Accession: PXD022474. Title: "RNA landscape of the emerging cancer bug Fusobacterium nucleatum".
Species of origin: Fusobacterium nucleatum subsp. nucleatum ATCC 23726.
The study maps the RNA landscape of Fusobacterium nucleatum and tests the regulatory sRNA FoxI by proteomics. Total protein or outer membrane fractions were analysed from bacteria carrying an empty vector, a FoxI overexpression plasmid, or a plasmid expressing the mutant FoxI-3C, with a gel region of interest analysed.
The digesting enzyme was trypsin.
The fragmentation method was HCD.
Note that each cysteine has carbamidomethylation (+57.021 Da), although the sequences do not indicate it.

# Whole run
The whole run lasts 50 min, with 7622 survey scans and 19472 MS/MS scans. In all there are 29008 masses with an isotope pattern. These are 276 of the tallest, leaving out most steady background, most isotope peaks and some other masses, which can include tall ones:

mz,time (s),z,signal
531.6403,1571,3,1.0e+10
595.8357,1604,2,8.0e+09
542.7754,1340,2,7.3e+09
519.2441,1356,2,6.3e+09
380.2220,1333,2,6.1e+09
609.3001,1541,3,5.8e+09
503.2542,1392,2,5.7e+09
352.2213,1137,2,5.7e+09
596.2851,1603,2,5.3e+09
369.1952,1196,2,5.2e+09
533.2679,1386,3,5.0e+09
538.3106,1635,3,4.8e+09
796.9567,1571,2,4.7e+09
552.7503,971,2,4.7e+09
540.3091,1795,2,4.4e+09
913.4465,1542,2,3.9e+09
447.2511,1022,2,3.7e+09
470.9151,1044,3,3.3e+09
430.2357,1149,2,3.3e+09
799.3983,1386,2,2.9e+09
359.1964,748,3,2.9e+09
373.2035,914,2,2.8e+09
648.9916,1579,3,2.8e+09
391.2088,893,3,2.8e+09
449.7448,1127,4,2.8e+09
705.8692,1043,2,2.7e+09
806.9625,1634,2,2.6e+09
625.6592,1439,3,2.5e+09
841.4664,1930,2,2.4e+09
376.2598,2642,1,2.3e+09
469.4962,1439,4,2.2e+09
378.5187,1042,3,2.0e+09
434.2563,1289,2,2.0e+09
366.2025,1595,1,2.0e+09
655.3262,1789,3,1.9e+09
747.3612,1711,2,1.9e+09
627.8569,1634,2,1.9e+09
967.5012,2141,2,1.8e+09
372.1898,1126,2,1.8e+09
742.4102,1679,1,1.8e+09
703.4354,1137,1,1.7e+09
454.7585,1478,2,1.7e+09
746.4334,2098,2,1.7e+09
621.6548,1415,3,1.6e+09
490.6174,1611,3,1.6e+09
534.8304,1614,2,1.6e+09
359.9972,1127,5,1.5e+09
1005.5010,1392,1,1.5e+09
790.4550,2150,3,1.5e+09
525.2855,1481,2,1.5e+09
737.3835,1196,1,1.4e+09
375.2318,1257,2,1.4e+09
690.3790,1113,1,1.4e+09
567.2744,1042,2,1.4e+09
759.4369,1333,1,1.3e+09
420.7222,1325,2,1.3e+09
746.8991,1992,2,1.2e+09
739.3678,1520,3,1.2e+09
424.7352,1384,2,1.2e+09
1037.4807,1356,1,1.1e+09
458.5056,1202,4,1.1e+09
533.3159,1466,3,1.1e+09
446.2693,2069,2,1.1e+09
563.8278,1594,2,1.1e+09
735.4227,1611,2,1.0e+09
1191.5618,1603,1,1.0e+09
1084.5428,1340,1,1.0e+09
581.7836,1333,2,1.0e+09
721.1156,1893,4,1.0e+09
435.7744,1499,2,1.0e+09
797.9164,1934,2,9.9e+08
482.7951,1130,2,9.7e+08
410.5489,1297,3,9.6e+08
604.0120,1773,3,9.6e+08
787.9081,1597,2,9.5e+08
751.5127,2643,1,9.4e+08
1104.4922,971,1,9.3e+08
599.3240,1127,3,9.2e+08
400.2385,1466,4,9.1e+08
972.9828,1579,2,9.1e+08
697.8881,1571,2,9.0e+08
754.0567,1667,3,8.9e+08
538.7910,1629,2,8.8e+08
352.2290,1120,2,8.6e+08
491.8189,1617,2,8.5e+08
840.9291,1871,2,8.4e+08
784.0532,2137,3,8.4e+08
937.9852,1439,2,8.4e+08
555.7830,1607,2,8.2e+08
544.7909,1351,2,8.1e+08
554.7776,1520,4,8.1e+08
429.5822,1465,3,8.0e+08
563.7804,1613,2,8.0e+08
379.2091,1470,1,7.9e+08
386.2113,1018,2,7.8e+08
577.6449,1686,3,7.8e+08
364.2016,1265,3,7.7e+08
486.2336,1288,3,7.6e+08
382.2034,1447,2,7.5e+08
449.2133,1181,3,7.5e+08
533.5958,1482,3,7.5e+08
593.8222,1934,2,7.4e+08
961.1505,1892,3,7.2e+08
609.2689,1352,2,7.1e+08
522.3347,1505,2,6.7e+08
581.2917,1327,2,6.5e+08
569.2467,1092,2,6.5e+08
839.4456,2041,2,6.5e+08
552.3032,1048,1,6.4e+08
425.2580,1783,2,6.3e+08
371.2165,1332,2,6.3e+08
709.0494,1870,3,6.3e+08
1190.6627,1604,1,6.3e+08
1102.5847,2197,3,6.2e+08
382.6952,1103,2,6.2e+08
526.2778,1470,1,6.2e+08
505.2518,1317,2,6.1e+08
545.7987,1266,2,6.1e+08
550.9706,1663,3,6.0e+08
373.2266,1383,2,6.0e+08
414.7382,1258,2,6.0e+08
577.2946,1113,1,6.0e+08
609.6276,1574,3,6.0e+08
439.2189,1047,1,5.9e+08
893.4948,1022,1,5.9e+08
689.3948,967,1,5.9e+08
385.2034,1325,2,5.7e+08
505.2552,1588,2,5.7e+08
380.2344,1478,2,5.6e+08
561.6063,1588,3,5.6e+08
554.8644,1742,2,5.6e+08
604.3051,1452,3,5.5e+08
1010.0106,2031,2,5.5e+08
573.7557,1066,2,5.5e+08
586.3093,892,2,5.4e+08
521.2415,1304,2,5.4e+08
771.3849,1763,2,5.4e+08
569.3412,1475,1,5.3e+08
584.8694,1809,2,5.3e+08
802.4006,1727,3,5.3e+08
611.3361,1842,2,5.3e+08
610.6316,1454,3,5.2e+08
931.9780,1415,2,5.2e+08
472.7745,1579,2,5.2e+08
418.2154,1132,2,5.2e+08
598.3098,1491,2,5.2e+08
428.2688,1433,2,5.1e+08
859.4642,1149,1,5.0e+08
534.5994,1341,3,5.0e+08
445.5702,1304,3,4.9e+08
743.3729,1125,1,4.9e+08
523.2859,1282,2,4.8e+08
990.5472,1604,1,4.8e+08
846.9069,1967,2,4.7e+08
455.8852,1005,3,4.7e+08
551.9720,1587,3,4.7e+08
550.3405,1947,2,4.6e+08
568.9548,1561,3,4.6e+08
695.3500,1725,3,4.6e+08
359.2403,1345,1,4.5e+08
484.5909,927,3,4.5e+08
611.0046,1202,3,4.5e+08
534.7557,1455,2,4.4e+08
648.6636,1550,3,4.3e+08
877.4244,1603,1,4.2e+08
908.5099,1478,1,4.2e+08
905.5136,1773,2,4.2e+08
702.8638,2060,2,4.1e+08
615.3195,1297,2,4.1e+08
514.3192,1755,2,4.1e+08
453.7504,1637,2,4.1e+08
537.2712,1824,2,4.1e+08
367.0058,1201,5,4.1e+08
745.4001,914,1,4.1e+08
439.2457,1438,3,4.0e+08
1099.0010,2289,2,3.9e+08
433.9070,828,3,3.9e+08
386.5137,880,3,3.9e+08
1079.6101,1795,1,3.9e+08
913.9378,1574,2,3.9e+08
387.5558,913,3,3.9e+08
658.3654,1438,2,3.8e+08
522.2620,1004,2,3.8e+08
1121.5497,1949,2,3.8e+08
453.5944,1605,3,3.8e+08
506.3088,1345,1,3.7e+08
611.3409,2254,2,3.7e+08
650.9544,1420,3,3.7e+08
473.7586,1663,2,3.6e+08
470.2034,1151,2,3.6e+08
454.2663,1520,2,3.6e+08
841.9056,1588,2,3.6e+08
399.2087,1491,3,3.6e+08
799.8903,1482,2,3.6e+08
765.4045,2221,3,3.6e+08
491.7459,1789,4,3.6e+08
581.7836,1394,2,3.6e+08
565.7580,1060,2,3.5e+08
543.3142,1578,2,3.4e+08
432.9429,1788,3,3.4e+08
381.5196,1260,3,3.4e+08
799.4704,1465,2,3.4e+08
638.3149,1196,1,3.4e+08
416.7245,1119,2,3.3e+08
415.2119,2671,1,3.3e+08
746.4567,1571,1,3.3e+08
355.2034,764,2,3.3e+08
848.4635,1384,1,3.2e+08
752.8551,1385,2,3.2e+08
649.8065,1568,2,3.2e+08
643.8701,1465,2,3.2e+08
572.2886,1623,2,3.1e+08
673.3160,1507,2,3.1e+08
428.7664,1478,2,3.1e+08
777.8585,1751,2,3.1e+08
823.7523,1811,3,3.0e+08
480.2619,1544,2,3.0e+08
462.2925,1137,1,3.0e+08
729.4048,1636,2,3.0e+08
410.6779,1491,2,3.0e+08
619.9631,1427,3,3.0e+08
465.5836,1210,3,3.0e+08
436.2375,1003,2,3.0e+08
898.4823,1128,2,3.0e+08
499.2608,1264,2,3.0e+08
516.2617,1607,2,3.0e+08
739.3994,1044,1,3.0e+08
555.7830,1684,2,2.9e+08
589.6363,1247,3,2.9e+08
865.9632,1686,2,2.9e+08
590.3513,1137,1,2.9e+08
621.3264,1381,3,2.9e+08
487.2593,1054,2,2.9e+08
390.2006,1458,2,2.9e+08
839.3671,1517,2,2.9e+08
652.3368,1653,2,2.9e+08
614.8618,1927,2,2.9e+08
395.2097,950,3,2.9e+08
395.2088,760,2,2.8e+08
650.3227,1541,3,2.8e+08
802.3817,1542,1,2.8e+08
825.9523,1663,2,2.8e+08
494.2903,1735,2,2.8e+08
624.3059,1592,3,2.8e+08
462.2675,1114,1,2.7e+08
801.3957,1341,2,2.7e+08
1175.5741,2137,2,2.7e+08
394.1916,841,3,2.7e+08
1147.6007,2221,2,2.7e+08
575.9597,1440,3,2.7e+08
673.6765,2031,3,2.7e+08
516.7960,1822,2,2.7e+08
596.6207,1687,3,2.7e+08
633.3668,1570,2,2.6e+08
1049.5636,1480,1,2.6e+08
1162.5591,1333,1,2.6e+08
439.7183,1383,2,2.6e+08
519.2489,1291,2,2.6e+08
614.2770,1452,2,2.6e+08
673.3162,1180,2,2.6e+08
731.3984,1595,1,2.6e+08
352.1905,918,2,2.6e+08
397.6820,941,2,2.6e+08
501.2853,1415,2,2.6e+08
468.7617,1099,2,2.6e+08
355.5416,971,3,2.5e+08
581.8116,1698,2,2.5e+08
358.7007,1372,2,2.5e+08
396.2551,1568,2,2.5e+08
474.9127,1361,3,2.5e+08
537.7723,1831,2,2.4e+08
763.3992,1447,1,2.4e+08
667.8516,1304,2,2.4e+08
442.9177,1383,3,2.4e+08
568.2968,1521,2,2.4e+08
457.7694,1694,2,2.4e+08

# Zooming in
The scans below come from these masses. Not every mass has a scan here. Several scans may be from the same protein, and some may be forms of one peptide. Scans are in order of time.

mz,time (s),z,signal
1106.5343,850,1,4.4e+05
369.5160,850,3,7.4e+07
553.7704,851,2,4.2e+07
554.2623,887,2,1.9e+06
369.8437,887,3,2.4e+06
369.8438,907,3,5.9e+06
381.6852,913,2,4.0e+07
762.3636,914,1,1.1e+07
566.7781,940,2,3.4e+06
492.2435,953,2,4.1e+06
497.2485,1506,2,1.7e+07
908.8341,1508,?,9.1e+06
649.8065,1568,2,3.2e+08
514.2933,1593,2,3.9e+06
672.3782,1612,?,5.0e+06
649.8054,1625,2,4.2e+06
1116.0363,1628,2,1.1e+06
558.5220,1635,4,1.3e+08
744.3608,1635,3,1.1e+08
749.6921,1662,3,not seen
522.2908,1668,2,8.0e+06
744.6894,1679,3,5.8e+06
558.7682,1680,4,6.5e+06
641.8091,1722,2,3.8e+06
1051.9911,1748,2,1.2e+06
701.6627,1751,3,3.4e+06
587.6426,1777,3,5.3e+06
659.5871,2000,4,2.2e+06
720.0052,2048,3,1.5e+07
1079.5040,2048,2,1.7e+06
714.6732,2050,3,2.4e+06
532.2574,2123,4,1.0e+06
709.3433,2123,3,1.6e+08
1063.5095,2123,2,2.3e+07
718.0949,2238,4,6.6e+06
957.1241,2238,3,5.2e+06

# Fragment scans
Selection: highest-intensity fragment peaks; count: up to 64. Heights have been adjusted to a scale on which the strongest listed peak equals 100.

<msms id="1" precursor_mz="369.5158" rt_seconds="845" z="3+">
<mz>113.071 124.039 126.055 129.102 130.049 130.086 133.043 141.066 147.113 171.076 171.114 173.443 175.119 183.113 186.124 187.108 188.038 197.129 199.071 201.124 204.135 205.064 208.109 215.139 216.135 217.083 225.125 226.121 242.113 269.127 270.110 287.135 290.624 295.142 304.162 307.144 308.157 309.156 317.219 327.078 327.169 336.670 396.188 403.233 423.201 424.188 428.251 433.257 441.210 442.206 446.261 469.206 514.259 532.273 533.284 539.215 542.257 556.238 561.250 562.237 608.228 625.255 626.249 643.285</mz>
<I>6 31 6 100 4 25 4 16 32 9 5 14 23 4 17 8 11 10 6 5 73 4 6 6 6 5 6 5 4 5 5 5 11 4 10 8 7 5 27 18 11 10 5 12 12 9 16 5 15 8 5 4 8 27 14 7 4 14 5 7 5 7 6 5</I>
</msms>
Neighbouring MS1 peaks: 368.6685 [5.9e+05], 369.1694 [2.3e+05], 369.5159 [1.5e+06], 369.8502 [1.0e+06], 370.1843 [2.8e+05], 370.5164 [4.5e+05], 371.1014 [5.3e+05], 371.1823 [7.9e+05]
Ions assigned: {"y_1-H2O": 129.102, "y_1-NH3": 130.086, "y_1": 147.113, "y_2-H2O": 186.124, "y_2-NH3": 187.108, "b_2-H2O": 199.071, "y_2": 204.135, "b_2": 217.083, "y_3": 317.219, "b_3-H2O": 327.169, "y_4-H2O": 428.251, "b_4-H2O": 441.210, "y_4": 446.261, "b_5-H2O": 556.238}
Likeliest peptide: ESKNDSELGK
Confidence: very strong, 99%

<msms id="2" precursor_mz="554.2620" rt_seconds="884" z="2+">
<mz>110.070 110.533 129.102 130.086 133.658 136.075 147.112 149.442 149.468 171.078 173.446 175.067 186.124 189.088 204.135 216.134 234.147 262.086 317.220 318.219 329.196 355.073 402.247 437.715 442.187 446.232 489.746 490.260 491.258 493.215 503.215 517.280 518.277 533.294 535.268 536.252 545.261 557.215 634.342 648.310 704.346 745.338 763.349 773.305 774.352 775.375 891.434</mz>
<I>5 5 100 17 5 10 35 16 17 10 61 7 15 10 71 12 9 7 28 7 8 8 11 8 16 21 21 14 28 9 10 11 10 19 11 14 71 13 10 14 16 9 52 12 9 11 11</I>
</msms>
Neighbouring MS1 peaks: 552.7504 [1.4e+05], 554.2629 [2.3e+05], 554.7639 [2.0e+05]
Compared with scan 1, the neutral mass is about 0.98 Da heavier. Recurring here: that scan's y_1, y_2 and y_3.
Ions assigned: {"y_1-H2O": 129.102, "y_1-NH3": 130.086, "y_1": 147.112, "y_2-H2O": 186.124, "a_2": 189.088, "y_2": 204.135, "int(SK)": 216.134, "y_3": 317.220, "y_8-NH3(2+)": 437.715, "b_4-H2O": 442.187, "y_8(2+)": 446.232, "y_9(2+)": 489.746, "y_5": 533.294, "precursor-H2O(2+)": 545.261, "b_5-H2O": 557.215, "y_6": 648.310, "y_7-H2O": 745.338, "y_7": 763.349, "b_7-H2O": 773.305, "y_8": 891.434}
Likeliest peptide: ESKN[+0.9840]DSELGK
Confidence: very strong, 99%

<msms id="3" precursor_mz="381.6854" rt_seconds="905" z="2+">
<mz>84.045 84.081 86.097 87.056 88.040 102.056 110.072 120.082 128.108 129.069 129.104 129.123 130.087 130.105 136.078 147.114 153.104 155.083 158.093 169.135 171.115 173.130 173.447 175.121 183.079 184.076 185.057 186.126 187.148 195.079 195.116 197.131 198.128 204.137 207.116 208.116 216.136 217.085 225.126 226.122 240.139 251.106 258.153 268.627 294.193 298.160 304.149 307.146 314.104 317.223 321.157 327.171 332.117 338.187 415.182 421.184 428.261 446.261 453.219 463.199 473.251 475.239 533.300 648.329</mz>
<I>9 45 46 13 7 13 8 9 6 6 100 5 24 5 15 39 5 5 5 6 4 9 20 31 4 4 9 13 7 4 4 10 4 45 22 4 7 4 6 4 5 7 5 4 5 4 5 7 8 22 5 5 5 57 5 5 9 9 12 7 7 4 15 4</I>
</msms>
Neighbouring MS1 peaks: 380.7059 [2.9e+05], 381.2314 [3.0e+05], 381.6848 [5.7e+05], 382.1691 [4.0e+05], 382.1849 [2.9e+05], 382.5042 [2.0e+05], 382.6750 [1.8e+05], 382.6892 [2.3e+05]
Relative to scan 1, this peptide measures about 344.17 Da lighter. The peaks in common include that scan's y_1, y_2 and y_3.
Ions assigned: {"imm(E-H2O)": 84.045, "imm(K-NH3)": 84.081, "imm(L/I)": 86.097, "a_1": 87.056, "imm(D)": 88.040, "imm(E)": 102.056, "y_1-H2O": 129.104, "y_1-NH3": 130.087, "y_1": 147.114, "y_2-H2O": 186.126, "y_2": 204.137, "y_3": 317.223, "y_4-H2O": 428.261, "y_5": 533.300, "y_6": 648.329}
Likeliest peptide: NDSELGK
Confidence: very strong, 99%

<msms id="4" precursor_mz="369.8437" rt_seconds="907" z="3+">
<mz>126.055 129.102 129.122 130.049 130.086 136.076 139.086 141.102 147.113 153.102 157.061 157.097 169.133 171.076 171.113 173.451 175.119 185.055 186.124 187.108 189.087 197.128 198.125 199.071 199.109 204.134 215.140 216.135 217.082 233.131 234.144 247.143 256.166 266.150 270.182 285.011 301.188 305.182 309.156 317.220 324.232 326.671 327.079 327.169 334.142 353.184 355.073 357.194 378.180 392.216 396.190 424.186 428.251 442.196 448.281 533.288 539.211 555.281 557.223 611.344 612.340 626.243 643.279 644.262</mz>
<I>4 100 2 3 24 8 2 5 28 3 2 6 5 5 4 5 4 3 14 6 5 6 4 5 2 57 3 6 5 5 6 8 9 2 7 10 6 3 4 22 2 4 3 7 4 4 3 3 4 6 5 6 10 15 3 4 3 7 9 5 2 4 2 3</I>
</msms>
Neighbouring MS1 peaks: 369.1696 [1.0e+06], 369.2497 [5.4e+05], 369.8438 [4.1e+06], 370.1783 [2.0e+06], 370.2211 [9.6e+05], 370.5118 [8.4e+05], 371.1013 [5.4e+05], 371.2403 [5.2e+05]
The same neutral mass as scan 2, at another charge and at about the same time. Shared peaks include scan 2's y_1, y_2, y_3 and y_5.
Ions assigned: {"y_1-H2O": 129.102, "y_1-NH3": 130.086, "y_1": 147.113, "y_2-H2O": 186.124, "y_2-NH3": 187.108, "a_2": 189.087, "b_2-H2O": 199.071, "y_2": 204.134, "b_2": 217.082, "y_3": 317.220, "b_3-H2O": 327.169, "y_4-H2O": 428.251, "b_4-H2O": 442.196, "y_5": 533.288, "b_5-H2O": 557.223, "b_6-H2O": 644.262}
Likeliest peptide: ESKN[+0.9840]DSELGK
Confidence: very strong, 98%

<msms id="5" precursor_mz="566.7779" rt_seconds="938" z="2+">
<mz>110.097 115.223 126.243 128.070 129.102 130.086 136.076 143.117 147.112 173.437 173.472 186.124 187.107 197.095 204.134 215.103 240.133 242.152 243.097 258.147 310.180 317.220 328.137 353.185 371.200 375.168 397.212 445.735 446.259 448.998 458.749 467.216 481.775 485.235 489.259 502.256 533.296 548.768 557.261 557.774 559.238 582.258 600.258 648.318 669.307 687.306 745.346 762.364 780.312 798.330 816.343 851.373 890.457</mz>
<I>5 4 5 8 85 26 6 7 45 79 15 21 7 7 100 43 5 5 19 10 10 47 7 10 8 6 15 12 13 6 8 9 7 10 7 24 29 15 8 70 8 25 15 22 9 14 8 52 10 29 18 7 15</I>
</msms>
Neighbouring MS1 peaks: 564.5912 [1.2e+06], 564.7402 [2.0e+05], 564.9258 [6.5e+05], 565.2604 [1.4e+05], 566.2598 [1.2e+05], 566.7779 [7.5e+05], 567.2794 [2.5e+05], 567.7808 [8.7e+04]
Relative to scan 1, the neutral mass is about 26.02 Da heavier. The peaks in common include that scan's y_1, y_2, y_3 and y_4. Shifted by that mass: that scan's b_2 to 243.097.
Ions assigned: {"a_1": 128.070, "y_1-H2O": 129.102, "y_1-NH3": 130.086, "y_1": 147.112, "y_2-H2O": 186.124, "y_2-NH3": 187.107, "y_2": 204.134, "a_2": 215.103, "b_2": 243.097, "y_5-H2O(2+)": 258.147, "y_3": 317.220, "b_3-H2O": 353.185, "b_3": 371.200, "y_8(2+)": 445.735, "y_4": 446.259, "b_4-H2O": 467.216, "b_4": 485.235, "y_5": 533.296, "precursor-H2O(2+)": 557.774, "b_5-H2O": 582.258, "b_5": 600.258, "y_6": 648.318, "b_6": 687.306, "y_7-NH3": 745.346, "y_7": 762.364, "b_7-H2O": 798.330, "b_7": 816.343, "y_8": 890.457}
Likeliest peptide: [+26.0157]-ESKNDSELGK
Confidence: moderate, 80%
Also possible: other (very weak, 20%)

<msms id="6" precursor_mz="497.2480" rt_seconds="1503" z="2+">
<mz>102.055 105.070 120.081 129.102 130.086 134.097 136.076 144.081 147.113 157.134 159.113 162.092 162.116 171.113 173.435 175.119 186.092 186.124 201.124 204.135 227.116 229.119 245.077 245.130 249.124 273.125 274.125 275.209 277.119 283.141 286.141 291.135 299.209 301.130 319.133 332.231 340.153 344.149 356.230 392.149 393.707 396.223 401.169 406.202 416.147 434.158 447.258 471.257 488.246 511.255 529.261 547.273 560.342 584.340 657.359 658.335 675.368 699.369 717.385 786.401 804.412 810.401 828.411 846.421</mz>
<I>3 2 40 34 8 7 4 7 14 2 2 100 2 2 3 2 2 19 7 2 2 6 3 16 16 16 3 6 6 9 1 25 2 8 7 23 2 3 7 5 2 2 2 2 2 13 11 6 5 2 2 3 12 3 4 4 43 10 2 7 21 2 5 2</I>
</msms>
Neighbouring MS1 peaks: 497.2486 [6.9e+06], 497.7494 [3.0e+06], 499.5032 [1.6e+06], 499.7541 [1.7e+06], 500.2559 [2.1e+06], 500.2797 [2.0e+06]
Ions assigned: {"imm(E)": 102.055, "imm(F)": 120.081, "y_1-H2O": 129.102, "y_1-NH3": 130.086, "y_1": 147.113, "a_1": 162.092, "int(GK)": 186.124, "int(DL-CO)": 201.124, "int(DL)": 229.119, "int(ED)": 245.077, "y_2": 275.209, "int(LDG)": 286.141, "a_2": 291.135, "b_2": 319.133, "y_3": 332.231, "int(DLD)": 344.149, "y_7-H2O(2+)": 393.707, "int(DLDG)": 401.169, "b_3-H2O": 416.147, "b_3": 434.158, "y_4": 447.258, "precursor-H2O(2+)": 488.246, "y_5": 560.342, "y_6-H2O": 657.359, "y_6": 675.368, "y_7-H2O": 786.401, "y_7": 804.412}
Likeliest peptide: [+42.0106]-FEDLDGKK
Confidence: moderate, 80%
Also possible: other (very weak, 20%)

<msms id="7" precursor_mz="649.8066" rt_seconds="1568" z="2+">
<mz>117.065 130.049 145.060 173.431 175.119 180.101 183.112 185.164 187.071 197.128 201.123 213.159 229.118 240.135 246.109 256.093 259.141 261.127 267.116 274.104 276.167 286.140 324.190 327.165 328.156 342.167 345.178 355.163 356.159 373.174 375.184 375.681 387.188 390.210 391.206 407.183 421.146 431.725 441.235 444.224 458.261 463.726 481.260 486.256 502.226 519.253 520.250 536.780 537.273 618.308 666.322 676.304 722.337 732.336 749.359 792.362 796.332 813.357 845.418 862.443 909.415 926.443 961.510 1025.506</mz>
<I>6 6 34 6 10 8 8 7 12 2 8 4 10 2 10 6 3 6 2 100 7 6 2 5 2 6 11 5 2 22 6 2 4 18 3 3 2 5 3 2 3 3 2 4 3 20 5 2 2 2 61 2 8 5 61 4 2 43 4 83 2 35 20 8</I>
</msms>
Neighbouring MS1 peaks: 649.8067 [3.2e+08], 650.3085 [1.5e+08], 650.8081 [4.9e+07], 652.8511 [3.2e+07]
Ions assigned: {"a_2": 117.065, "b_2": 145.060, "y_1": 175.119, "int(VL-CO)": 185.164, "int(GE)": 187.071, "int(EV-CO)": 201.123, "int(VL)": 213.159, "int(EV)": 229.118, "a_3": 246.109, "b_3-H2O": 256.093, "y_2-NH3": 259.141, "int(LM[+15.9949])": 261.127, "b_3": 274.104, "y_2": 276.167, "int(GEV)": 286.140, "a_4": 345.178, "b_4-H2O": 355.163, "b_4": 373.174, "y_6-CH4SO(2+)": 375.184, "y_3": 390.210, "y_6(2+)": 407.183, "y_7-CH4SO(2+)": 431.725, "a_5": 458.261, "y_7(2+)": 463.726, "b_5": 486.256, "y_4-NH3": 502.226, "y_4": 519.253, "y_5": 666.322, "y_6-CH4SO": 749.359, "y_6-NH3": 796.332, "y_6": 813.357, "y_7-CH4SO": 862.443, "b_8": 909.415, "y_7": 926.443, "y_8-CH4SO": 961.510, "y_8": 1025.506}
Likeliest peptide: SGEVLM[+15.9949]FENTR
Confidence: very strong, 99%

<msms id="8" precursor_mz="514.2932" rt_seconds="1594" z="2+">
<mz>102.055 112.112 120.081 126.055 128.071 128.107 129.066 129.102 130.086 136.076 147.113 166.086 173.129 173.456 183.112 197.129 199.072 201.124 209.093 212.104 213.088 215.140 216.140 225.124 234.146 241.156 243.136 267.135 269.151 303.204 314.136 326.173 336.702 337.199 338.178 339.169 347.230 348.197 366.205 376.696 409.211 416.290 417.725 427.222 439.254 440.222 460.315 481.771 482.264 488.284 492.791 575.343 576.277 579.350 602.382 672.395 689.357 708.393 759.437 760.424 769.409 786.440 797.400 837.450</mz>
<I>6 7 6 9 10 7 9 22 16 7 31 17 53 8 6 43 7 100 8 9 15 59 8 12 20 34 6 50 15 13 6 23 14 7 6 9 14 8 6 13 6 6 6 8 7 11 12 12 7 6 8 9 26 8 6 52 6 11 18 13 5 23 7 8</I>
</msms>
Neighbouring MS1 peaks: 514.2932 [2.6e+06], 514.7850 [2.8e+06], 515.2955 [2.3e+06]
Ions assigned: {"imm(E)": 102.055, "a_1": 112.112, "y_1-H2O": 129.102, "y_1-NH3": 130.086, "y_1": 147.113, "a_2": 241.156, "b_2": 269.151, "y_6(2+)": 336.702, "b_4-H2O": 409.211, "b_4": 427.222, "y_4": 488.284, "y_6": 672.395, "y_7": 759.437}
Likeliest peptide: [+26.0157]-LESAINNLK
Confidence: strong, 90%

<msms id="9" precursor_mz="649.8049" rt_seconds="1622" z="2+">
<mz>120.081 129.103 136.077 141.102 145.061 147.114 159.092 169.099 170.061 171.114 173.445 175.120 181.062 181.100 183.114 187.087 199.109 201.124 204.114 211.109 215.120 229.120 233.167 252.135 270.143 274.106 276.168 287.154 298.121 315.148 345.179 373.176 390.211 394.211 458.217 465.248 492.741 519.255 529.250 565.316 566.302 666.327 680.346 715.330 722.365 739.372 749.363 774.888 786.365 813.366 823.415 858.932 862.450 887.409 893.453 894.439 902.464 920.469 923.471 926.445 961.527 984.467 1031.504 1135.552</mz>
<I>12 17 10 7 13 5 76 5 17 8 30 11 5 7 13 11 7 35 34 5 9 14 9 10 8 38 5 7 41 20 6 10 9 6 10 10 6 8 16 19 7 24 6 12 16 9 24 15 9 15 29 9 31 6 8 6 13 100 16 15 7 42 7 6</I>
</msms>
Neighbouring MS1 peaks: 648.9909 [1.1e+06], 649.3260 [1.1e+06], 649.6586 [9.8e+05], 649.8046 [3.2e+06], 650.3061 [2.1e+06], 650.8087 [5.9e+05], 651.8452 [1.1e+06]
Same precursor as scan 7. The peaks in common include scan 7's b_4, y_1, y_2, y_3, y_4, y_5, y_6 and y_7.
Ions assigned: {"imm(F)": 120.081, "b_2": 145.061, "y_1": 175.120, "b_3": 274.106, "y_2": 276.168, "a_4": 345.179, "b_4": 373.176, "y_3": 390.211, "y_4": 519.255, "y_5": 666.327, "y_6-CH4SO": 749.363, "y_6": 813.366, "y_7-CH4SO": 862.450, "y_7": 926.445}
Likeliest peptide: SGEVLM[+15.9949]FENTR
Confidence: very strong, 99%

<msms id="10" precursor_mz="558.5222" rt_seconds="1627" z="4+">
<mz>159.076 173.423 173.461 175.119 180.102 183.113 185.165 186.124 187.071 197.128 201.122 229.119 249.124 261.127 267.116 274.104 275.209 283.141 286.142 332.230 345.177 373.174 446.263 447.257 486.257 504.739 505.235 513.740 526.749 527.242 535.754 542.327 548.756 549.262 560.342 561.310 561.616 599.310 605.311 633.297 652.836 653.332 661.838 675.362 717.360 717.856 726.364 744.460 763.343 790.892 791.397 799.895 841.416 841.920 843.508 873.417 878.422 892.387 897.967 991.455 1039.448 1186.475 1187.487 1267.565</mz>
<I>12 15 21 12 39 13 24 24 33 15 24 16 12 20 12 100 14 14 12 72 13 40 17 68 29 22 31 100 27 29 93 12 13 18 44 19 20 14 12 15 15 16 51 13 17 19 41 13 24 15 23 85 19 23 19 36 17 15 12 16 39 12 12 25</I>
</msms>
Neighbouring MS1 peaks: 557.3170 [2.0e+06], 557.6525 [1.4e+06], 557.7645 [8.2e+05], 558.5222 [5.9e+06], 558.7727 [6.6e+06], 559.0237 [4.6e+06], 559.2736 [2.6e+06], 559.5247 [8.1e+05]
Compared with scan 7, the neutral mass is about 932.46 Da heavier. Shared peaks include that scan's b_3, b_4 and b_5. Moved by the same mass, divided by the ion's charge: that scan's y_6(2+) to 873.417 (y_14(2+) here).
Ions assigned: {"int(GE-CO)": 159.076, "int(GK)": 186.124, "int(GE)": 187.071, "int(EV-CO)": 201.122, "int(EV)": 229.119, "int(LM[+15.9949])": 261.127, "b_3": 274.104, "y_2": 275.209, "int(GEV)": 286.142, "y_3": 332.230, "a_4": 345.177, "b_4": 373.174, "y_4": 447.257, "b_5": 486.257, "int(FEDL)": 505.235, "y_5-H2O": 542.327, "y_5": 560.342, "b_6": 633.297, "y_11-H2O(2+)": 652.836, "y_16(3+)": 653.332, "y_11(2+)": 661.838, "y_6": 675.362, "y_12-H2O(2+)": 717.360, "y_12-NH3(2+)": 717.856, "y_12(2+)": 726.364, "y_13-H2O(2+)": 790.892, "y_13-H2O(2+) M+1": 791.397, "y_13(2+)": 799.895, "y_14-CH4SO(2+)": 841.416, "y_14-CH4SO(2+) M+1": 841.920, "y_14(2+)": 873.417}
Likeliest peptide: SGEVLM[+15.9949]FENTRFEDLDGKK
Confidence: very strong, 99%

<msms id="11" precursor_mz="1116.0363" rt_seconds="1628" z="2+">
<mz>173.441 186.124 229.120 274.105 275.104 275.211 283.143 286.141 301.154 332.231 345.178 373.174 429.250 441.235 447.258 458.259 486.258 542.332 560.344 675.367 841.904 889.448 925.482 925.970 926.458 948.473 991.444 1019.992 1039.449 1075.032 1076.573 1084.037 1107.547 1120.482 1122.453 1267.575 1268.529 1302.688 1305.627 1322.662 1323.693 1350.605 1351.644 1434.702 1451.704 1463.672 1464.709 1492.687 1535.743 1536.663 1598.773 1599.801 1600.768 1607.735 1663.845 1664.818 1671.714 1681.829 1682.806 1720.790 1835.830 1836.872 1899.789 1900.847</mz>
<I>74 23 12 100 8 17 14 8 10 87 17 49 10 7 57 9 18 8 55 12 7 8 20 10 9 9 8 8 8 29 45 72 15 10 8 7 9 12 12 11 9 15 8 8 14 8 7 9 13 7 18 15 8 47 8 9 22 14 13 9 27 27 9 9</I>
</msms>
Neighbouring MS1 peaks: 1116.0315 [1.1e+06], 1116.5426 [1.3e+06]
The same neutral mass as scan 10, at another charge and at about the same time. The peaks in common include scan 10's b_3, b_4, b_5, y_2, y_3, y_4, y_5 and y_6.
Ions assigned: {"b_3": 274.105, "y_2": 275.211, "int(GEV)": 286.141, "int(DGK)": 301.154, "y_3": 332.231, "a_4": 345.178, "b_4": 373.174, "y_4-H2O": 429.250, "y_4": 447.258, "a_5": 458.259, "b_5": 486.258, "y_5-H2O": 542.332, "y_5": 560.344, "y_6": 675.367, "precursor-CH4SO(2+)": 1084.037, "y_11-NH3": 1305.627, "y_11": 1322.662, "y_12-NH3": 1434.702, "y_12": 1451.704, "y_13": 1598.773, "b_14-CH4SO": 1607.735, "b_14": 1671.714, "y_14-CH4SO": 1681.829}
Likeliest peptide: SGEVLM[+15.9949]FENTRFEDLDGKK
Confidence: very strong, 99%

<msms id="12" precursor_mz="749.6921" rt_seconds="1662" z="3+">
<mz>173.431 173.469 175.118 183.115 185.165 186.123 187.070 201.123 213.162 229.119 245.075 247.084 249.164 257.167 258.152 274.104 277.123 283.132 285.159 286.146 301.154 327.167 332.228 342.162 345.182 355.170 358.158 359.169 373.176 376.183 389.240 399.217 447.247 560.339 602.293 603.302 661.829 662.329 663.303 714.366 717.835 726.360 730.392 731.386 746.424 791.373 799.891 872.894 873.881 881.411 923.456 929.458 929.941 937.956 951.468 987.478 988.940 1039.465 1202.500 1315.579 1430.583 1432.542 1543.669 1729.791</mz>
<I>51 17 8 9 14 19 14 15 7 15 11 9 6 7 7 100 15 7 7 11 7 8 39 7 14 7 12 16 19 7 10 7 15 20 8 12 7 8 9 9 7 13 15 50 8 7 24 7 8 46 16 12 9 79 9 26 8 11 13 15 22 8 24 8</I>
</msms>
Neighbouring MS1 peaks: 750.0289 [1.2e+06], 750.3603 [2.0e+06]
Relative to scan 10, this peptide measures about 15.99 Da heavier. Shared peaks include that scan's b_3, b_4, y_3, y_4, y_5, y_11(2+), y_12(2+) and y_13(2+). Shifted by that mass, divided by the ion's charge: that scan's y_14(2+) to 881.411.
Ions assigned: {"int(GK)": 186.123, "int(GE)": 187.070, "int(EV-CO)": 201.123, "int(EV)": 229.119, "int(ED)": 245.075, "b_3": 274.104, "int(LM[+31.9898])": 277.123, "y_3": 332.228, "int(EDL)": 358.158, "b_4": 373.176, "y_4": 447.247, "y_5": 560.339, "y_11(2+)": 661.829, "y_11(2+) M+1": 662.329, "y_12-NH3(2+)": 717.835, "y_12(2+)": 726.360, "y_13-NH3(2+)": 791.373, "y_13(2+)": 799.891, "y_14-NH3(2+)": 872.894, "y_14(2+)": 881.411, "y_15(2+)": 937.956, "y_8": 951.468, "y_16(2+)": 987.478}
Likeliest peptide: SGEVLM[+31.9898]FENTRFEDLDGKK
Confidence: strong, 90%

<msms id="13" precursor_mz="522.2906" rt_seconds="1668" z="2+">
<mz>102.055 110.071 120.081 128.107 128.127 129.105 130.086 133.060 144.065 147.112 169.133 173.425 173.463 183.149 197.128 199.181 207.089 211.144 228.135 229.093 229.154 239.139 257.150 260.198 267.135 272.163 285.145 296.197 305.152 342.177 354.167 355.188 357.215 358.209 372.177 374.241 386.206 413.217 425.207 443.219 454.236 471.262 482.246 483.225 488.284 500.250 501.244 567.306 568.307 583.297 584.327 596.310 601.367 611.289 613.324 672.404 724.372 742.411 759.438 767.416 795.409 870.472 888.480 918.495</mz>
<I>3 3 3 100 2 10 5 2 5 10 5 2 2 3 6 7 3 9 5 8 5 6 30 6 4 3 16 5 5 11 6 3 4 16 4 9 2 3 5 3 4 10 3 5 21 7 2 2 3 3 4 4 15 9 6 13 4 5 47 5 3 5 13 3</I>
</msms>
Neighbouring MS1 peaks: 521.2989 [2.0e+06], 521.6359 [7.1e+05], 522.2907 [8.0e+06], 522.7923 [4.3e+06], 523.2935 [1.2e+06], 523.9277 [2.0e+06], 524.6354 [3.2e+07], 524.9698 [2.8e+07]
Relative to scan 8, this peptide measures about 15.99 Da heavier. Recurring here: scan 8's y_1, y_4, y_6 and y_7. Moved by the same mass: scan 8's b_2 to 285.145, b_4 to 443.219.
Ions assigned: {"imm(E)": 102.055, "a_1": 128.107, "y_1-NH3": 130.086, "y_1": 147.112, "int(IN)": 228.135, "int(NN)": 229.093, "a_2": 257.150, "y_2": 260.198, "b_2-H2O": 267.135, "int(SAI)": 272.163, "b_2": 285.145, "int(INN)": 342.177, "b_3-H2O": 354.167, "y_3-NH3": 357.215, "b_3": 372.177, "y_3": 374.241, "int(SAIN)": 386.206, "int(AINN)": 413.217, "b_4-H2O": 425.207, "b_4": 443.219, "y_4-NH3": 471.262, "y_4": 488.284, "y_5": 601.367, "y_6": 672.404, "y_7-NH3": 742.411, "y_7": 759.438, "y_8-H2O": 870.472, "y_8": 888.480}
Likeliest peptide: [+42.0106]-LESAINNLK
Confidence: strong, 85%
Also possible: other (very weak, 15%)

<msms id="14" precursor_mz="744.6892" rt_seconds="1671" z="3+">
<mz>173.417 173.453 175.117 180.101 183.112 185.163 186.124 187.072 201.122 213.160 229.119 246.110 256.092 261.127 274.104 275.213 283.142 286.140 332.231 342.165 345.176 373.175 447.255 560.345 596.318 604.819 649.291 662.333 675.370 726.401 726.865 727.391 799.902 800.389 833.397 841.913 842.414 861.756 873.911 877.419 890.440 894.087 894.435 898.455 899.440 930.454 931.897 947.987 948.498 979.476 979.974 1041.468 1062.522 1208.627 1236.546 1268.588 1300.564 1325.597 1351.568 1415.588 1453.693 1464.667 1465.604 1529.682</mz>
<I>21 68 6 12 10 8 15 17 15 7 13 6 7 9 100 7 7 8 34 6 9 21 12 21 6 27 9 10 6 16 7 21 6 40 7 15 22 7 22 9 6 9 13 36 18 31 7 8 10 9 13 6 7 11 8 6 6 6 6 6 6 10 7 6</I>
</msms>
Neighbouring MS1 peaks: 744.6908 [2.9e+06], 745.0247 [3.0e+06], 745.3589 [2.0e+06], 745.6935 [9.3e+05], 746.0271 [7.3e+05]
Compared with scan 10, the neutral mass is about 0.99 Da heavier. The peaks in common include that scan's b_3, b_4, y_2, y_3, y_4, y_5 and y_6. Shifted by that mass, divided by the ion's charge: scan 10's y_11(2+) to 662.333, y_12(2+) to 726.865, y_13(2+) to 800.389, y_14(2+) to 873.911.
Ions assigned: {"int(GK)": 186.124, "int(GE)": 187.072, "int(EV-CO)": 201.122, "int(VL)": 213.160, "int(EV)": 229.119, "a_3": 246.110, "b_3-H2O": 256.092, "int(LM[+15.9949])": 261.127, "b_3": 274.104, "y_2": 275.213, "int(GEV)": 286.140, "y_3": 332.231, "a_4": 345.176, "b_4": 373.175, "y_4": 447.255, "y_5": 560.345, "y_10(2+)": 604.819, "y_11(2+)": 662.333, "y_6": 675.370, "y_12(2+)": 726.865, "y_13(2+)": 800.389, "y_14-CH4SO(2+)": 841.913, "y_14-CH4SO(2+) M+1": 842.414, "y_14(2+)": 873.911, "y_15-CH4SO(2+)": 898.455, "y_15(2+)": 930.454, "y_16-CH4SO(2+)": 947.987, "y_16-CH4SO(2+) M+1": 948.498, "y_16(2+)": 979.974, "y_10": 1208.627}
Likeliest peptide: SGEVLM[+15.9949]FEN[+0.9840]TRFEDLDGKK
Confidence: very strong, 99%

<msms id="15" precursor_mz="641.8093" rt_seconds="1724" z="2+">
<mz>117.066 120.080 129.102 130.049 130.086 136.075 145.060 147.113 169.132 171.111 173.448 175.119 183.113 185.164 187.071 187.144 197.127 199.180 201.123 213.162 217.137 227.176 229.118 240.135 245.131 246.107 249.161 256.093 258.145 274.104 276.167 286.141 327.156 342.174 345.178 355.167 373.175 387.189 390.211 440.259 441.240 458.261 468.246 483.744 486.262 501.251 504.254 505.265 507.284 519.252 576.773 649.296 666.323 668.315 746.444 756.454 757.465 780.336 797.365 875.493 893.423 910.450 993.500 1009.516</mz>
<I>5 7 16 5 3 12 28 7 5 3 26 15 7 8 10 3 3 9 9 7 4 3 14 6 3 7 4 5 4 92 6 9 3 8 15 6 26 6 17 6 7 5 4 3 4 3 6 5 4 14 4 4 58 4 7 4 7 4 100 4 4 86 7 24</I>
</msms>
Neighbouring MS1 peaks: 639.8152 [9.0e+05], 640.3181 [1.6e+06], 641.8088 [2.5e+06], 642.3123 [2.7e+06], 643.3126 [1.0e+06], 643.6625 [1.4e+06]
Against scan 9, this peptide measures about 15.99 Da lighter. Shared peaks include that scan's b_2, b_3, b_4, y_1, y_2, y_3, y_4 and y_5. Shifted by that mass: that scan's y_6 to 797.365, y_7 to 910.450.
Ions assigned: {"a_2": 117.066, "imm(F)": 120.080, "b_2": 145.060, "y_1": 175.119, "int(VL-CO)": 185.164, "int(GE)": 187.071, "int(EV-CO)": 201.123, "int(VL)": 213.162, "int(LM-CO)": 217.137, "int(EV)": 229.118, "int(LM)": 245.131, "a_3": 246.107, "b_3-H2O": 256.093, "b_3": 274.104, "y_2": 276.167, "int(GEV)": 286.141, "a_4": 345.178, "b_4-H2O": 355.167, "b_4": 373.175, "y_3": 390.211, "a_5": 458.261, "b_5-H2O": 468.246, "b_5": 486.262, "y_4-H2O": 501.251, "y_8(2+)": 505.265, "y_4": 519.252, "y_5-NH3": 649.296, "y_5": 666.323, "y_6-NH3": 780.336, "y_6": 797.365, "b_8": 893.423, "y_7": 910.450, "y_8": 1009.516}
Likeliest peptide: SGEVLMFENTR
Confidence: very strong, 99%

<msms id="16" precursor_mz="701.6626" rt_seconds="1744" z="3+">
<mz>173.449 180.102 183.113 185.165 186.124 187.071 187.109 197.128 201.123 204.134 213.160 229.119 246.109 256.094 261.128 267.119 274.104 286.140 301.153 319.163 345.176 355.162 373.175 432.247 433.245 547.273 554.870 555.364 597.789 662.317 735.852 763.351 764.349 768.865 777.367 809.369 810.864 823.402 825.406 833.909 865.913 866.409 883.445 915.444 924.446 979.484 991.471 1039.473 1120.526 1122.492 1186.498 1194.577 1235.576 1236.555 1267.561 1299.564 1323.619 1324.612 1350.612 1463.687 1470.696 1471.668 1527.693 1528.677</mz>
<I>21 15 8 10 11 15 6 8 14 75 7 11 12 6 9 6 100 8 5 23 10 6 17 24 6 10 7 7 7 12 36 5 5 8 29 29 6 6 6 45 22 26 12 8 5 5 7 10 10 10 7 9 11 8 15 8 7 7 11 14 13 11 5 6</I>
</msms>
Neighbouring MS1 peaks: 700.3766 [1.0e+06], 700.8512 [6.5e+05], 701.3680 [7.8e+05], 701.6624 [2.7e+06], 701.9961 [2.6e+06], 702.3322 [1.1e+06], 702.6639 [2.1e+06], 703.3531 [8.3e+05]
Against scan 11, the neutral mass is about 128.09 Da lighter. The peaks in common include that scan's b_3 and b_4. Moved by the same mass: that scan's y_3 to 204.134 (y_2 here), y_4 to 319.163 (y_3 here), y_5 to 432.247 (y_4 here), y_6 to 547.273 (y_5 here), y_11 to 1194.577 (y_10 here).
Ions assigned: {"int(VL-CO)": 185.165, "y_2-H2O": 186.124, "int(GE)": 187.071, "y_2-NH3": 187.109, "int(EV-CO)": 201.123, "y_2": 204.134, "int(VL)": 213.160, "int(EV)": 229.119, "a_3": 246.109, "b_3-H2O": 256.094, "int(LM[+15.9949])": 261.128, "b_3": 274.104, "int(GEV)": 286.140, "y_3-H2O": 301.153, "y_3": 319.163, "a_4": 345.176, "b_4-H2O": 355.162, "b_4": 373.175, "y_4": 432.247, "y_5": 547.273, "y_10(2+)": 597.789, "y_11(2+)": 662.317, "y_12(2+)": 735.852, "y_13-CH4SO(2+)": 777.367, "y_13(2+)": 809.369, "y_14-CH4SO(2+)": 833.909, "y_14(2+)": 865.913, "y_14(2+) M+1": 866.409, "y_15-CH4SO(2+)": 883.445, "y_15(2+)": 915.444, "y_8": 979.484, "y_10": 1194.577, "y_11": 1323.619, "y_11 M+1": 1324.612, "y_12": 1470.696}
Likeliest peptide: SGEVLM[+15.9949]FENTRFEDLDGK
Confidence: very strong, 99%

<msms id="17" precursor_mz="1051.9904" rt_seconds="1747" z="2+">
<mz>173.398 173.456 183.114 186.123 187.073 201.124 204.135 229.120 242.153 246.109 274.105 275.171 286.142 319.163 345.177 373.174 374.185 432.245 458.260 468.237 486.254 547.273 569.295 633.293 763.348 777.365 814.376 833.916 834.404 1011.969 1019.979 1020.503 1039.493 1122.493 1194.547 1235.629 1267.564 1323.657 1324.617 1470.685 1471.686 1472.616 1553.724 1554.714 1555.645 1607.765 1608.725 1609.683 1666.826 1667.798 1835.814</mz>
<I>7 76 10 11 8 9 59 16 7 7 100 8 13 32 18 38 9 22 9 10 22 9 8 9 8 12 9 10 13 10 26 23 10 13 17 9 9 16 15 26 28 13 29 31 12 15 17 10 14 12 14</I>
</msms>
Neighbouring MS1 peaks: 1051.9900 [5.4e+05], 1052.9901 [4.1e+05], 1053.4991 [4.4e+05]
The same neutral mass as scan 16, at another charge and at about the same time. The peaks in common include scan 16's b_3, b_4, y_2, y_3, y_4, y_5 and y_12.
Ions assigned: {"y_2-H2O": 186.123, "y_2": 204.135, "a_3": 246.109, "b_3": 274.105, "int(GEV)": 286.142, "y_3": 319.163, "a_4": 345.177, "b_4": 373.174, "y_4": 432.245, "a_5": 458.260, "b_5": 486.254, "y_5": 547.273, "b_6-CH4SO": 569.295, "b_6": 633.293, "y_12": 1470.685, "y_12 M+1": 1471.686, "y_13-CH4SO": 1553.724, "y_13-CH4SO M+1": 1554.714}
Likeliest peptide: SGEVLM[+15.9949]FENTRFEDLDGK
Confidence: strong, 90%

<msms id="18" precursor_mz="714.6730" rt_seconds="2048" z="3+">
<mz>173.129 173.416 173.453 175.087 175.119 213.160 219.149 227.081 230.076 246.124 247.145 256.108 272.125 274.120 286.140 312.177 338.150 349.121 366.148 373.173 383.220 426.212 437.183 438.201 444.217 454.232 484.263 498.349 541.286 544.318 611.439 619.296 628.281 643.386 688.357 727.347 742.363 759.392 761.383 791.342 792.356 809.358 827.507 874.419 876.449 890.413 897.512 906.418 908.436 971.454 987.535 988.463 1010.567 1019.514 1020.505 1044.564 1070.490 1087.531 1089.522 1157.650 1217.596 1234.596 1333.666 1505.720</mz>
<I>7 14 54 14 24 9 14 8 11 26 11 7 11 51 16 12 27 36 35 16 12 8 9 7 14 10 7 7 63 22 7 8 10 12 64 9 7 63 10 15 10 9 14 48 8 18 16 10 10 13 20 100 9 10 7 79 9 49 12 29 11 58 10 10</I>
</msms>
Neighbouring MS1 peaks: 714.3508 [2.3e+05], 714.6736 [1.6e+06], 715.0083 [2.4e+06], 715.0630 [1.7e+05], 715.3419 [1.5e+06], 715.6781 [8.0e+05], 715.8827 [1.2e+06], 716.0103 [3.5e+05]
Ions assigned: {"y_1": 175.119, "int(VF-CO)": 219.149, "int(ND)": 230.076, "int(W[+15.9949]A-CO)": 246.124, "int(VF)": 247.145, "int(GDV)": 272.125, "int(W[+15.9949]A)": 274.120, "int(LGD)": 286.140, "y_2": 312.177, "a_2": 338.150, "b_2": 366.148, "int(SLGD)": 373.173, "y_3": 383.220, "b_3": 437.183, "y_4": 484.263, "y_5": 541.286, "b_5-H2O": 619.296, "y_6": 688.357, "y_7-NH3": 742.363, "y_7": 759.392, "b_7-H2O": 791.342, "b_7": 809.358, "y_8": 874.419, "b_8-H2O": 890.413, "y_9": 988.463, "y_10": 1087.531, "y_11": 1234.596, "y_12": 1333.666, "y_14": 1505.720}
Likeliest peptide: YW[+15.9949]ASLGDVFVNDAFGTAHR
Confidence: moderate, 75%
Also possible: other (very weak, 25%)

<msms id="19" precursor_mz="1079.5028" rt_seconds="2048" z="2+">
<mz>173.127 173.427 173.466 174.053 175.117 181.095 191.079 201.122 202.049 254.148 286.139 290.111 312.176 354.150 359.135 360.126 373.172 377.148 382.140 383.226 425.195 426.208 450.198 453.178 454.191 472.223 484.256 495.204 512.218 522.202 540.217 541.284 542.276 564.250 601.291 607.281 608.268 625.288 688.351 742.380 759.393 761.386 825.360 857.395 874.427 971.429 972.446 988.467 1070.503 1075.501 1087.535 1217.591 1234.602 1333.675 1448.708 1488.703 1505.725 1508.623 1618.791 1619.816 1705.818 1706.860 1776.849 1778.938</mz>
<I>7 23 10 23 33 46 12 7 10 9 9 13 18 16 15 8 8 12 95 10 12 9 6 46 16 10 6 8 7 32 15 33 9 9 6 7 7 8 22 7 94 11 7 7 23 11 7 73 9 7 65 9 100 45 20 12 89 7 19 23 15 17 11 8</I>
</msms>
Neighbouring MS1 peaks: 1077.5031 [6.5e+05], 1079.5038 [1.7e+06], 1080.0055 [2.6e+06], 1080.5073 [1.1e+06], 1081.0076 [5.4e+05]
Ions assigned: {"int(SL-CO)": 173.127, "y_1": 175.117, "int(SL)": 201.122, "int(LGD)": 286.139, "int(W[+31.9898]A)": 290.111, "y_2": 312.176, "a_2": 354.150, "int(W[+31.9898]AS-H2O)": 359.135, "int(SLGD)": 373.172, "int(W[+31.9898]AS)": 377.148, "b_2": 382.140, "b_3": 453.178, "y_4": 484.256, "a_4": 512.218, "b_4-H2O": 522.202, "b_4": 540.217, "y_5": 541.284, "y_6": 688.351, "y_7": 759.393, "y_8-NH3": 857.395, "y_8": 874.427, "y_9-NH3": 971.429, "y_9": 988.467, "precursor-H2O(2+)": 1070.503, "y_10": 1087.535, "y_11-NH3": 1217.591, "y_11": 1234.602, "y_12": 1333.675, "y_13": 1448.708, "y_14-NH3": 1488.703, "y_14": 1505.725, "y_15": 1618.791, "y_16": 1705.818, "y_17": 1776.849}
Likeliest peptide: YW[+31.9898]ASLGDVFVNDAFGTAHR
Confidence: strong, 90%

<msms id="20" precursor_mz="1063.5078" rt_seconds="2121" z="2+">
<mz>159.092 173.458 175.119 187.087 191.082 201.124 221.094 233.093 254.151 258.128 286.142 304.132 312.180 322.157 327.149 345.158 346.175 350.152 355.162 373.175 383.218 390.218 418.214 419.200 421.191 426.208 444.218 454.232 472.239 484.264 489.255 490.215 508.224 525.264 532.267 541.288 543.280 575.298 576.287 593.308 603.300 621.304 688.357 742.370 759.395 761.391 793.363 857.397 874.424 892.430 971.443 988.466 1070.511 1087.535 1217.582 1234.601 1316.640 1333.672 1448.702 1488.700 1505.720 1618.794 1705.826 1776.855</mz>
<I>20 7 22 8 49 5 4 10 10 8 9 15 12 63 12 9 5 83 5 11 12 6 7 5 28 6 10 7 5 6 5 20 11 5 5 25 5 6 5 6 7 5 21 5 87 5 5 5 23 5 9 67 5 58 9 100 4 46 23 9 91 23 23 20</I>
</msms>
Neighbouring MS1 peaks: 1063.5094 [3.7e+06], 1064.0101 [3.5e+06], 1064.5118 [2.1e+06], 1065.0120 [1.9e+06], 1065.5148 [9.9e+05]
Compared with scan 19, the neutral mass is about 31.99 Da lighter. Recurring here: that scan's y_9, y_10, y_11, y_12, y_13, y_14, y_15 and y_16. Moved by the same mass: scan 19's b_2 to 350.152, b_3 to 421.191, b_4 to 508.224.
Ions assigned: {"imm(W)": 159.092, "y_1": 175.119, "int(SL)": 201.124, "int(WA)": 258.128, "int(LGD)": 286.142, "y_2": 312.180, "a_2": 322.157, "int(WAS-H2O)": 327.149, "int(WAS)": 345.158, "b_2": 350.152, "int(SLGD)": 373.175, "y_3": 383.218, "b_3": 421.191, "y_4": 484.264, "b_4-H2O": 490.215, "b_4": 508.224, "y_5": 541.288, "a_5": 593.308, "b_5-H2O": 603.300, "b_5": 621.304, "y_6": 688.357, "y_7-NH3": 742.370, "y_7": 759.395, "b_7": 793.363, "y_8-NH3": 857.397, "y_8": 874.424, "b_8": 892.430, "y_9-NH3": 971.443, "y_9": 988.466, "y_10-NH3": 1070.511, "y_10": 1087.535, "y_11-NH3": 1217.582, "y_11": 1234.601, "y_12-NH3": 1316.640, "y_12": 1333.672, "y_13": 1448.702, "y_14-NH3": 1488.700, "y_14": 1505.720, "y_15": 1618.794, "y_16": 1705.826}
Likeliest peptide: YWASLGDVFVNDAFGTAHR
Confidence: very strong, 99%

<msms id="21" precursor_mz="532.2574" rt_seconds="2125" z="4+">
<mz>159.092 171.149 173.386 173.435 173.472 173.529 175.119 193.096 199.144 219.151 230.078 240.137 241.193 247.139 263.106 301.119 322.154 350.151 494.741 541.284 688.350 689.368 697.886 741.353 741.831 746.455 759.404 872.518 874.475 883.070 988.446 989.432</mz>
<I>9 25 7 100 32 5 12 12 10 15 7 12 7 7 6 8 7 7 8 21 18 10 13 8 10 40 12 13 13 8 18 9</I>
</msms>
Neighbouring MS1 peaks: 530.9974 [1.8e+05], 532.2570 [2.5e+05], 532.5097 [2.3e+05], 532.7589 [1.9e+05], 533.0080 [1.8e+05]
The same neutral mass as scan 20, in a different charge state and at about the same time. Shared peaks include that scan's b_2, y_1, y_5, y_6, y_7 and y_9.
Ions assigned: {"imm(W)": 159.092, "y_1": 175.119, "a_2": 322.154, "b_2": 350.151, "y_9(2+)": 494.741, "y_5": 541.284, "y_6": 688.350, "y_7": 759.404, "y_9": 988.446}
Likeliest peptide: YWASLGDVFVNDAFGTAHR
Confidence: strong, 90%

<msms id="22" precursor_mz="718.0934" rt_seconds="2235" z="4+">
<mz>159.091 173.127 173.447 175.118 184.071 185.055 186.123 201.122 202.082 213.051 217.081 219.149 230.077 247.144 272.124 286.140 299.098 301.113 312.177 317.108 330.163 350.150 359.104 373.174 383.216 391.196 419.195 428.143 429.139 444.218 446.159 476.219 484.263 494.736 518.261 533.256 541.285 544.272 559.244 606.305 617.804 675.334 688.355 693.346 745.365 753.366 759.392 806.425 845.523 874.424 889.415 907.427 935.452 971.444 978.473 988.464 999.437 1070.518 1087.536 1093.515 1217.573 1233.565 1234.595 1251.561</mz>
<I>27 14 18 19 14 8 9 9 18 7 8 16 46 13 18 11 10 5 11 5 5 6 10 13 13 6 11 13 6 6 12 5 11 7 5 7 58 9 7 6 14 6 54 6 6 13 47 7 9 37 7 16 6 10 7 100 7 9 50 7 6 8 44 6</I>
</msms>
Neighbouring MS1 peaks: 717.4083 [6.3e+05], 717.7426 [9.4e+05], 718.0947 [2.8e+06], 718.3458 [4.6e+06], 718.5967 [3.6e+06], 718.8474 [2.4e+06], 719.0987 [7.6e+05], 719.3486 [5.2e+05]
Against scan 20, the neutral mass is about 743.34 Da heavier. Shared peaks include that scan's y_4, y_5, y_6, y_7, y_8, y_9, y_10 and y_11. Moved by the same mass: scan 20's b_2 to 1093.515 (b_9 here), b_4 to 1251.561 (b_11 here).
Ions assigned: {"imm(W)": 159.091, "int(SL-CO)": 173.127, "y_1": 175.118, "int(GK)": 186.123, "int(SL)": 201.122, "a_2": 202.082, "b_2-NH3": 213.051, "int(SE)": 217.081, "int(VF-CO)": 219.149, "b_2": 230.077, "int(VF)": 247.144, "int(GDV)": 272.124, "int(LGD)": 286.140, "b_3-H2O": 299.098, "int(NDA)": 301.113, "y_2": 312.177, "b_3": 317.108, "y_9(3+)": 330.163, "int(YW)": 350.150, "int(SLGD)": 373.174, "y_3": 383.216, "int(GDVF)": 419.195, "b_4-H2O": 428.143, "b_4": 446.159, "int(FVND)": 476.219, "y_4": 484.263, "y_9(2+)": 494.736, "y_5": 541.285, "y_10(2+)": 544.272, "b_5": 559.244, "y_11(2+)": 617.804, "y_6": 688.355, "y_14(2+)": 753.366, "y_7": 759.392, "y_8": 874.424, "b_8-H2O": 889.415, "b_8": 907.427, "y_9-NH3": 971.444, "y_9": 988.464, "y_10-NH3": 1070.518, "y_10": 1087.536, "b_9": 1093.515, "y_11-NH3": 1217.573, "b_11-H2O": 1233.565, "y_11": 1234.595, "b_11": 1251.561}
Likeliest peptide: NDSELGKYWASLGDVFVNDAFGTAHR
Confidence: very strong, 99%

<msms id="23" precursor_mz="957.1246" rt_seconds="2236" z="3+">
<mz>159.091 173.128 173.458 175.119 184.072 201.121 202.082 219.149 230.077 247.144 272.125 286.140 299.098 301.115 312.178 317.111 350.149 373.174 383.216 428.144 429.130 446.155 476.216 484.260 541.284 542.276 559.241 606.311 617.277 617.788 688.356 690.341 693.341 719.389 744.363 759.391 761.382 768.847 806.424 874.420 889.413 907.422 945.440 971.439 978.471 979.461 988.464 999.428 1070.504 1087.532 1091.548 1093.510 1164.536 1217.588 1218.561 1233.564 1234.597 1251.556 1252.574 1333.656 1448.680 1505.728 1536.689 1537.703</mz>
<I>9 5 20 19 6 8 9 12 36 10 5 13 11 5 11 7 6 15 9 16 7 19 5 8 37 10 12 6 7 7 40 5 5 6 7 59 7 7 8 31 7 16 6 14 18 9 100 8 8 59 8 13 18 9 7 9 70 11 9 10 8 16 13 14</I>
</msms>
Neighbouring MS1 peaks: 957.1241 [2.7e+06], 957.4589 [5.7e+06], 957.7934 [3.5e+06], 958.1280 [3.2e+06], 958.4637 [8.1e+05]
The same neutral mass as scan 22, in a different charge state and at about the same time. Recurring here: scan 22's y_4, y_5, y_6, y_7, y_8, y_9, y_10 and y_11.
Ions assigned: {"imm(W)": 159.091, "y_1": 175.119, "a_2": 202.082, "int(VF-CO)": 219.149, "b_2": 230.077, "int(VF)": 247.144, "int(GDV)": 272.125, "int(LGD)": 286.140, "b_3-H2O": 299.098, "int(NDA)": 301.115, "y_2": 312.178, "b_3": 317.111, "int(YW)": 350.149, "int(SLGD)": 373.174, "y_3": 383.216, "b_4-H2O": 428.144, "b_4-NH3": 429.130, "b_4": 446.155, "int(FVND)": 476.216, "y_4": 484.260, "y_5": 541.284, "b_5": 559.241, "b_11-H2O(2+)": 617.277, "y_6": 688.356, "b_7": 744.363, "y_7": 759.391, "b_14(2+)": 768.847, "y_8": 874.420, "b_8-H2O": 889.413, "b_8": 907.422, "y_9-NH3": 971.439, "y_9": 988.464, "y_10-NH3": 1070.504, "y_10": 1087.532, "b_9": 1093.510, "b_10": 1164.536, "y_11-NH3": 1217.588, "b_11-H2O": 1233.564, "y_11": 1234.597, "b_11": 1251.556, "y_12": 1333.656, "y_13": 1448.680, "y_14": 1505.728, "b_14": 1536.689, "b_14 M+1": 1537.703}
Likeliest peptide: NDSELGKYWASLGDVFVNDAFGTAHR
Confidence: very strong, 99%

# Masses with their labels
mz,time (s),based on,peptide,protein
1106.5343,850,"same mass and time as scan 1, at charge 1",ESKNDSELGK,pgk
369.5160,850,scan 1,ESKNDSELGK,pgk
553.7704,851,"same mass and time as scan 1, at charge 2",ESKNDSELGK,pgk
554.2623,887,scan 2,ESKN[+0.9840]DSELGK,pgk
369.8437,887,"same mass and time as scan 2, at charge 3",ESKN[+0.9840]DSELGK,pgk
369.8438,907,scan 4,ESKN[+0.9840]DSELGK,pgk
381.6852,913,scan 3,NDSELGK,pgk
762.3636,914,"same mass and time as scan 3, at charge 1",NDSELGK,pgk
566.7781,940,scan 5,[+26.0157]-ESKNDSELGK (uncertain),"pgk, if the peptide is right"
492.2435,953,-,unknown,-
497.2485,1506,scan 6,[+42.0106]-FEDLDGKK (uncertain),"pgk, if the peptide is right"
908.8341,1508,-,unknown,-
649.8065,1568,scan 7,SGEVLM[+15.9949]FENTR,pgk
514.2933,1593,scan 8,[+26.0157]-LESAINNLK,pgk
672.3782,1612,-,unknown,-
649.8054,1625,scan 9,SGEVLM[+15.9949]FENTR,pgk
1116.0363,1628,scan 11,SGEVLM[+15.9949]FENTRFEDLDGKK,pgk
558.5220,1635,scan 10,SGEVLM[+15.9949]FENTRFEDLDGKK,pgk
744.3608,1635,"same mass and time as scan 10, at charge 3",SGEVLM[+15.9949]FENTRFEDLDGKK,pgk
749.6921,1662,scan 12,SGEVLM[+31.9898]FENTRFEDLDGKK,pgk
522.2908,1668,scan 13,[+42.0106]-LESAINNLK,pgk
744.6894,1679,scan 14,SGEVLM[+15.9949]FEN[+0.9840]TRFEDLDGKK,pgk
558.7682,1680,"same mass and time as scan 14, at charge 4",SGEVLM[+15.9949]FEN[+0.9840]TRFEDLDGKK,pgk
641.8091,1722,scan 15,SGEVLMFENTR,pgk
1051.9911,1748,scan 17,SGEVLM[+15.9949]FENTRFEDLDGK,pgk
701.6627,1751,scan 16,SGEVLM[+15.9949]FENTRFEDLDGK,pgk
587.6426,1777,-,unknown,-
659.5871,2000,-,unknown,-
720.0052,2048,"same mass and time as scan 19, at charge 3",YW[+31.9898]ASLGDVFVNDAFGTAHR,pgk
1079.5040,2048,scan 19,YW[+31.9898]ASLGDVFVNDAFGTAHR,pgk
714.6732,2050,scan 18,YW[+15.9949]ASLGDVFVNDAFGTAHR (uncertain),"pgk, if the peptide is right"
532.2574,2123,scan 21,YWASLGDVFVNDAFGTAHR,pgk
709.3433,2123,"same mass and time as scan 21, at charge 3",YWASLGDVFVNDAFGTAHR,pgk
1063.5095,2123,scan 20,YWASLGDVFVNDAFGTAHR,pgk
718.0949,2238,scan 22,NDSELGKYWASLGDVFVNDAFGTAHR,pgk
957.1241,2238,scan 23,NDSELGKYWASLGDVFVNDAFGTAHR,pgk

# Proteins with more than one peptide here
- Scans 1, 2, 3, 4, 7, 8, 9, 10, 11, 12, 13, 14, 15, 16, 17, 19, 20, 21, 22 and 23: 8 peptides of Phosphoglycerate kinase (pgk, Q8RFN7). These scans cover residues 99-155 of its 398 residues. Scans 5, 6 and 18 may belong here too.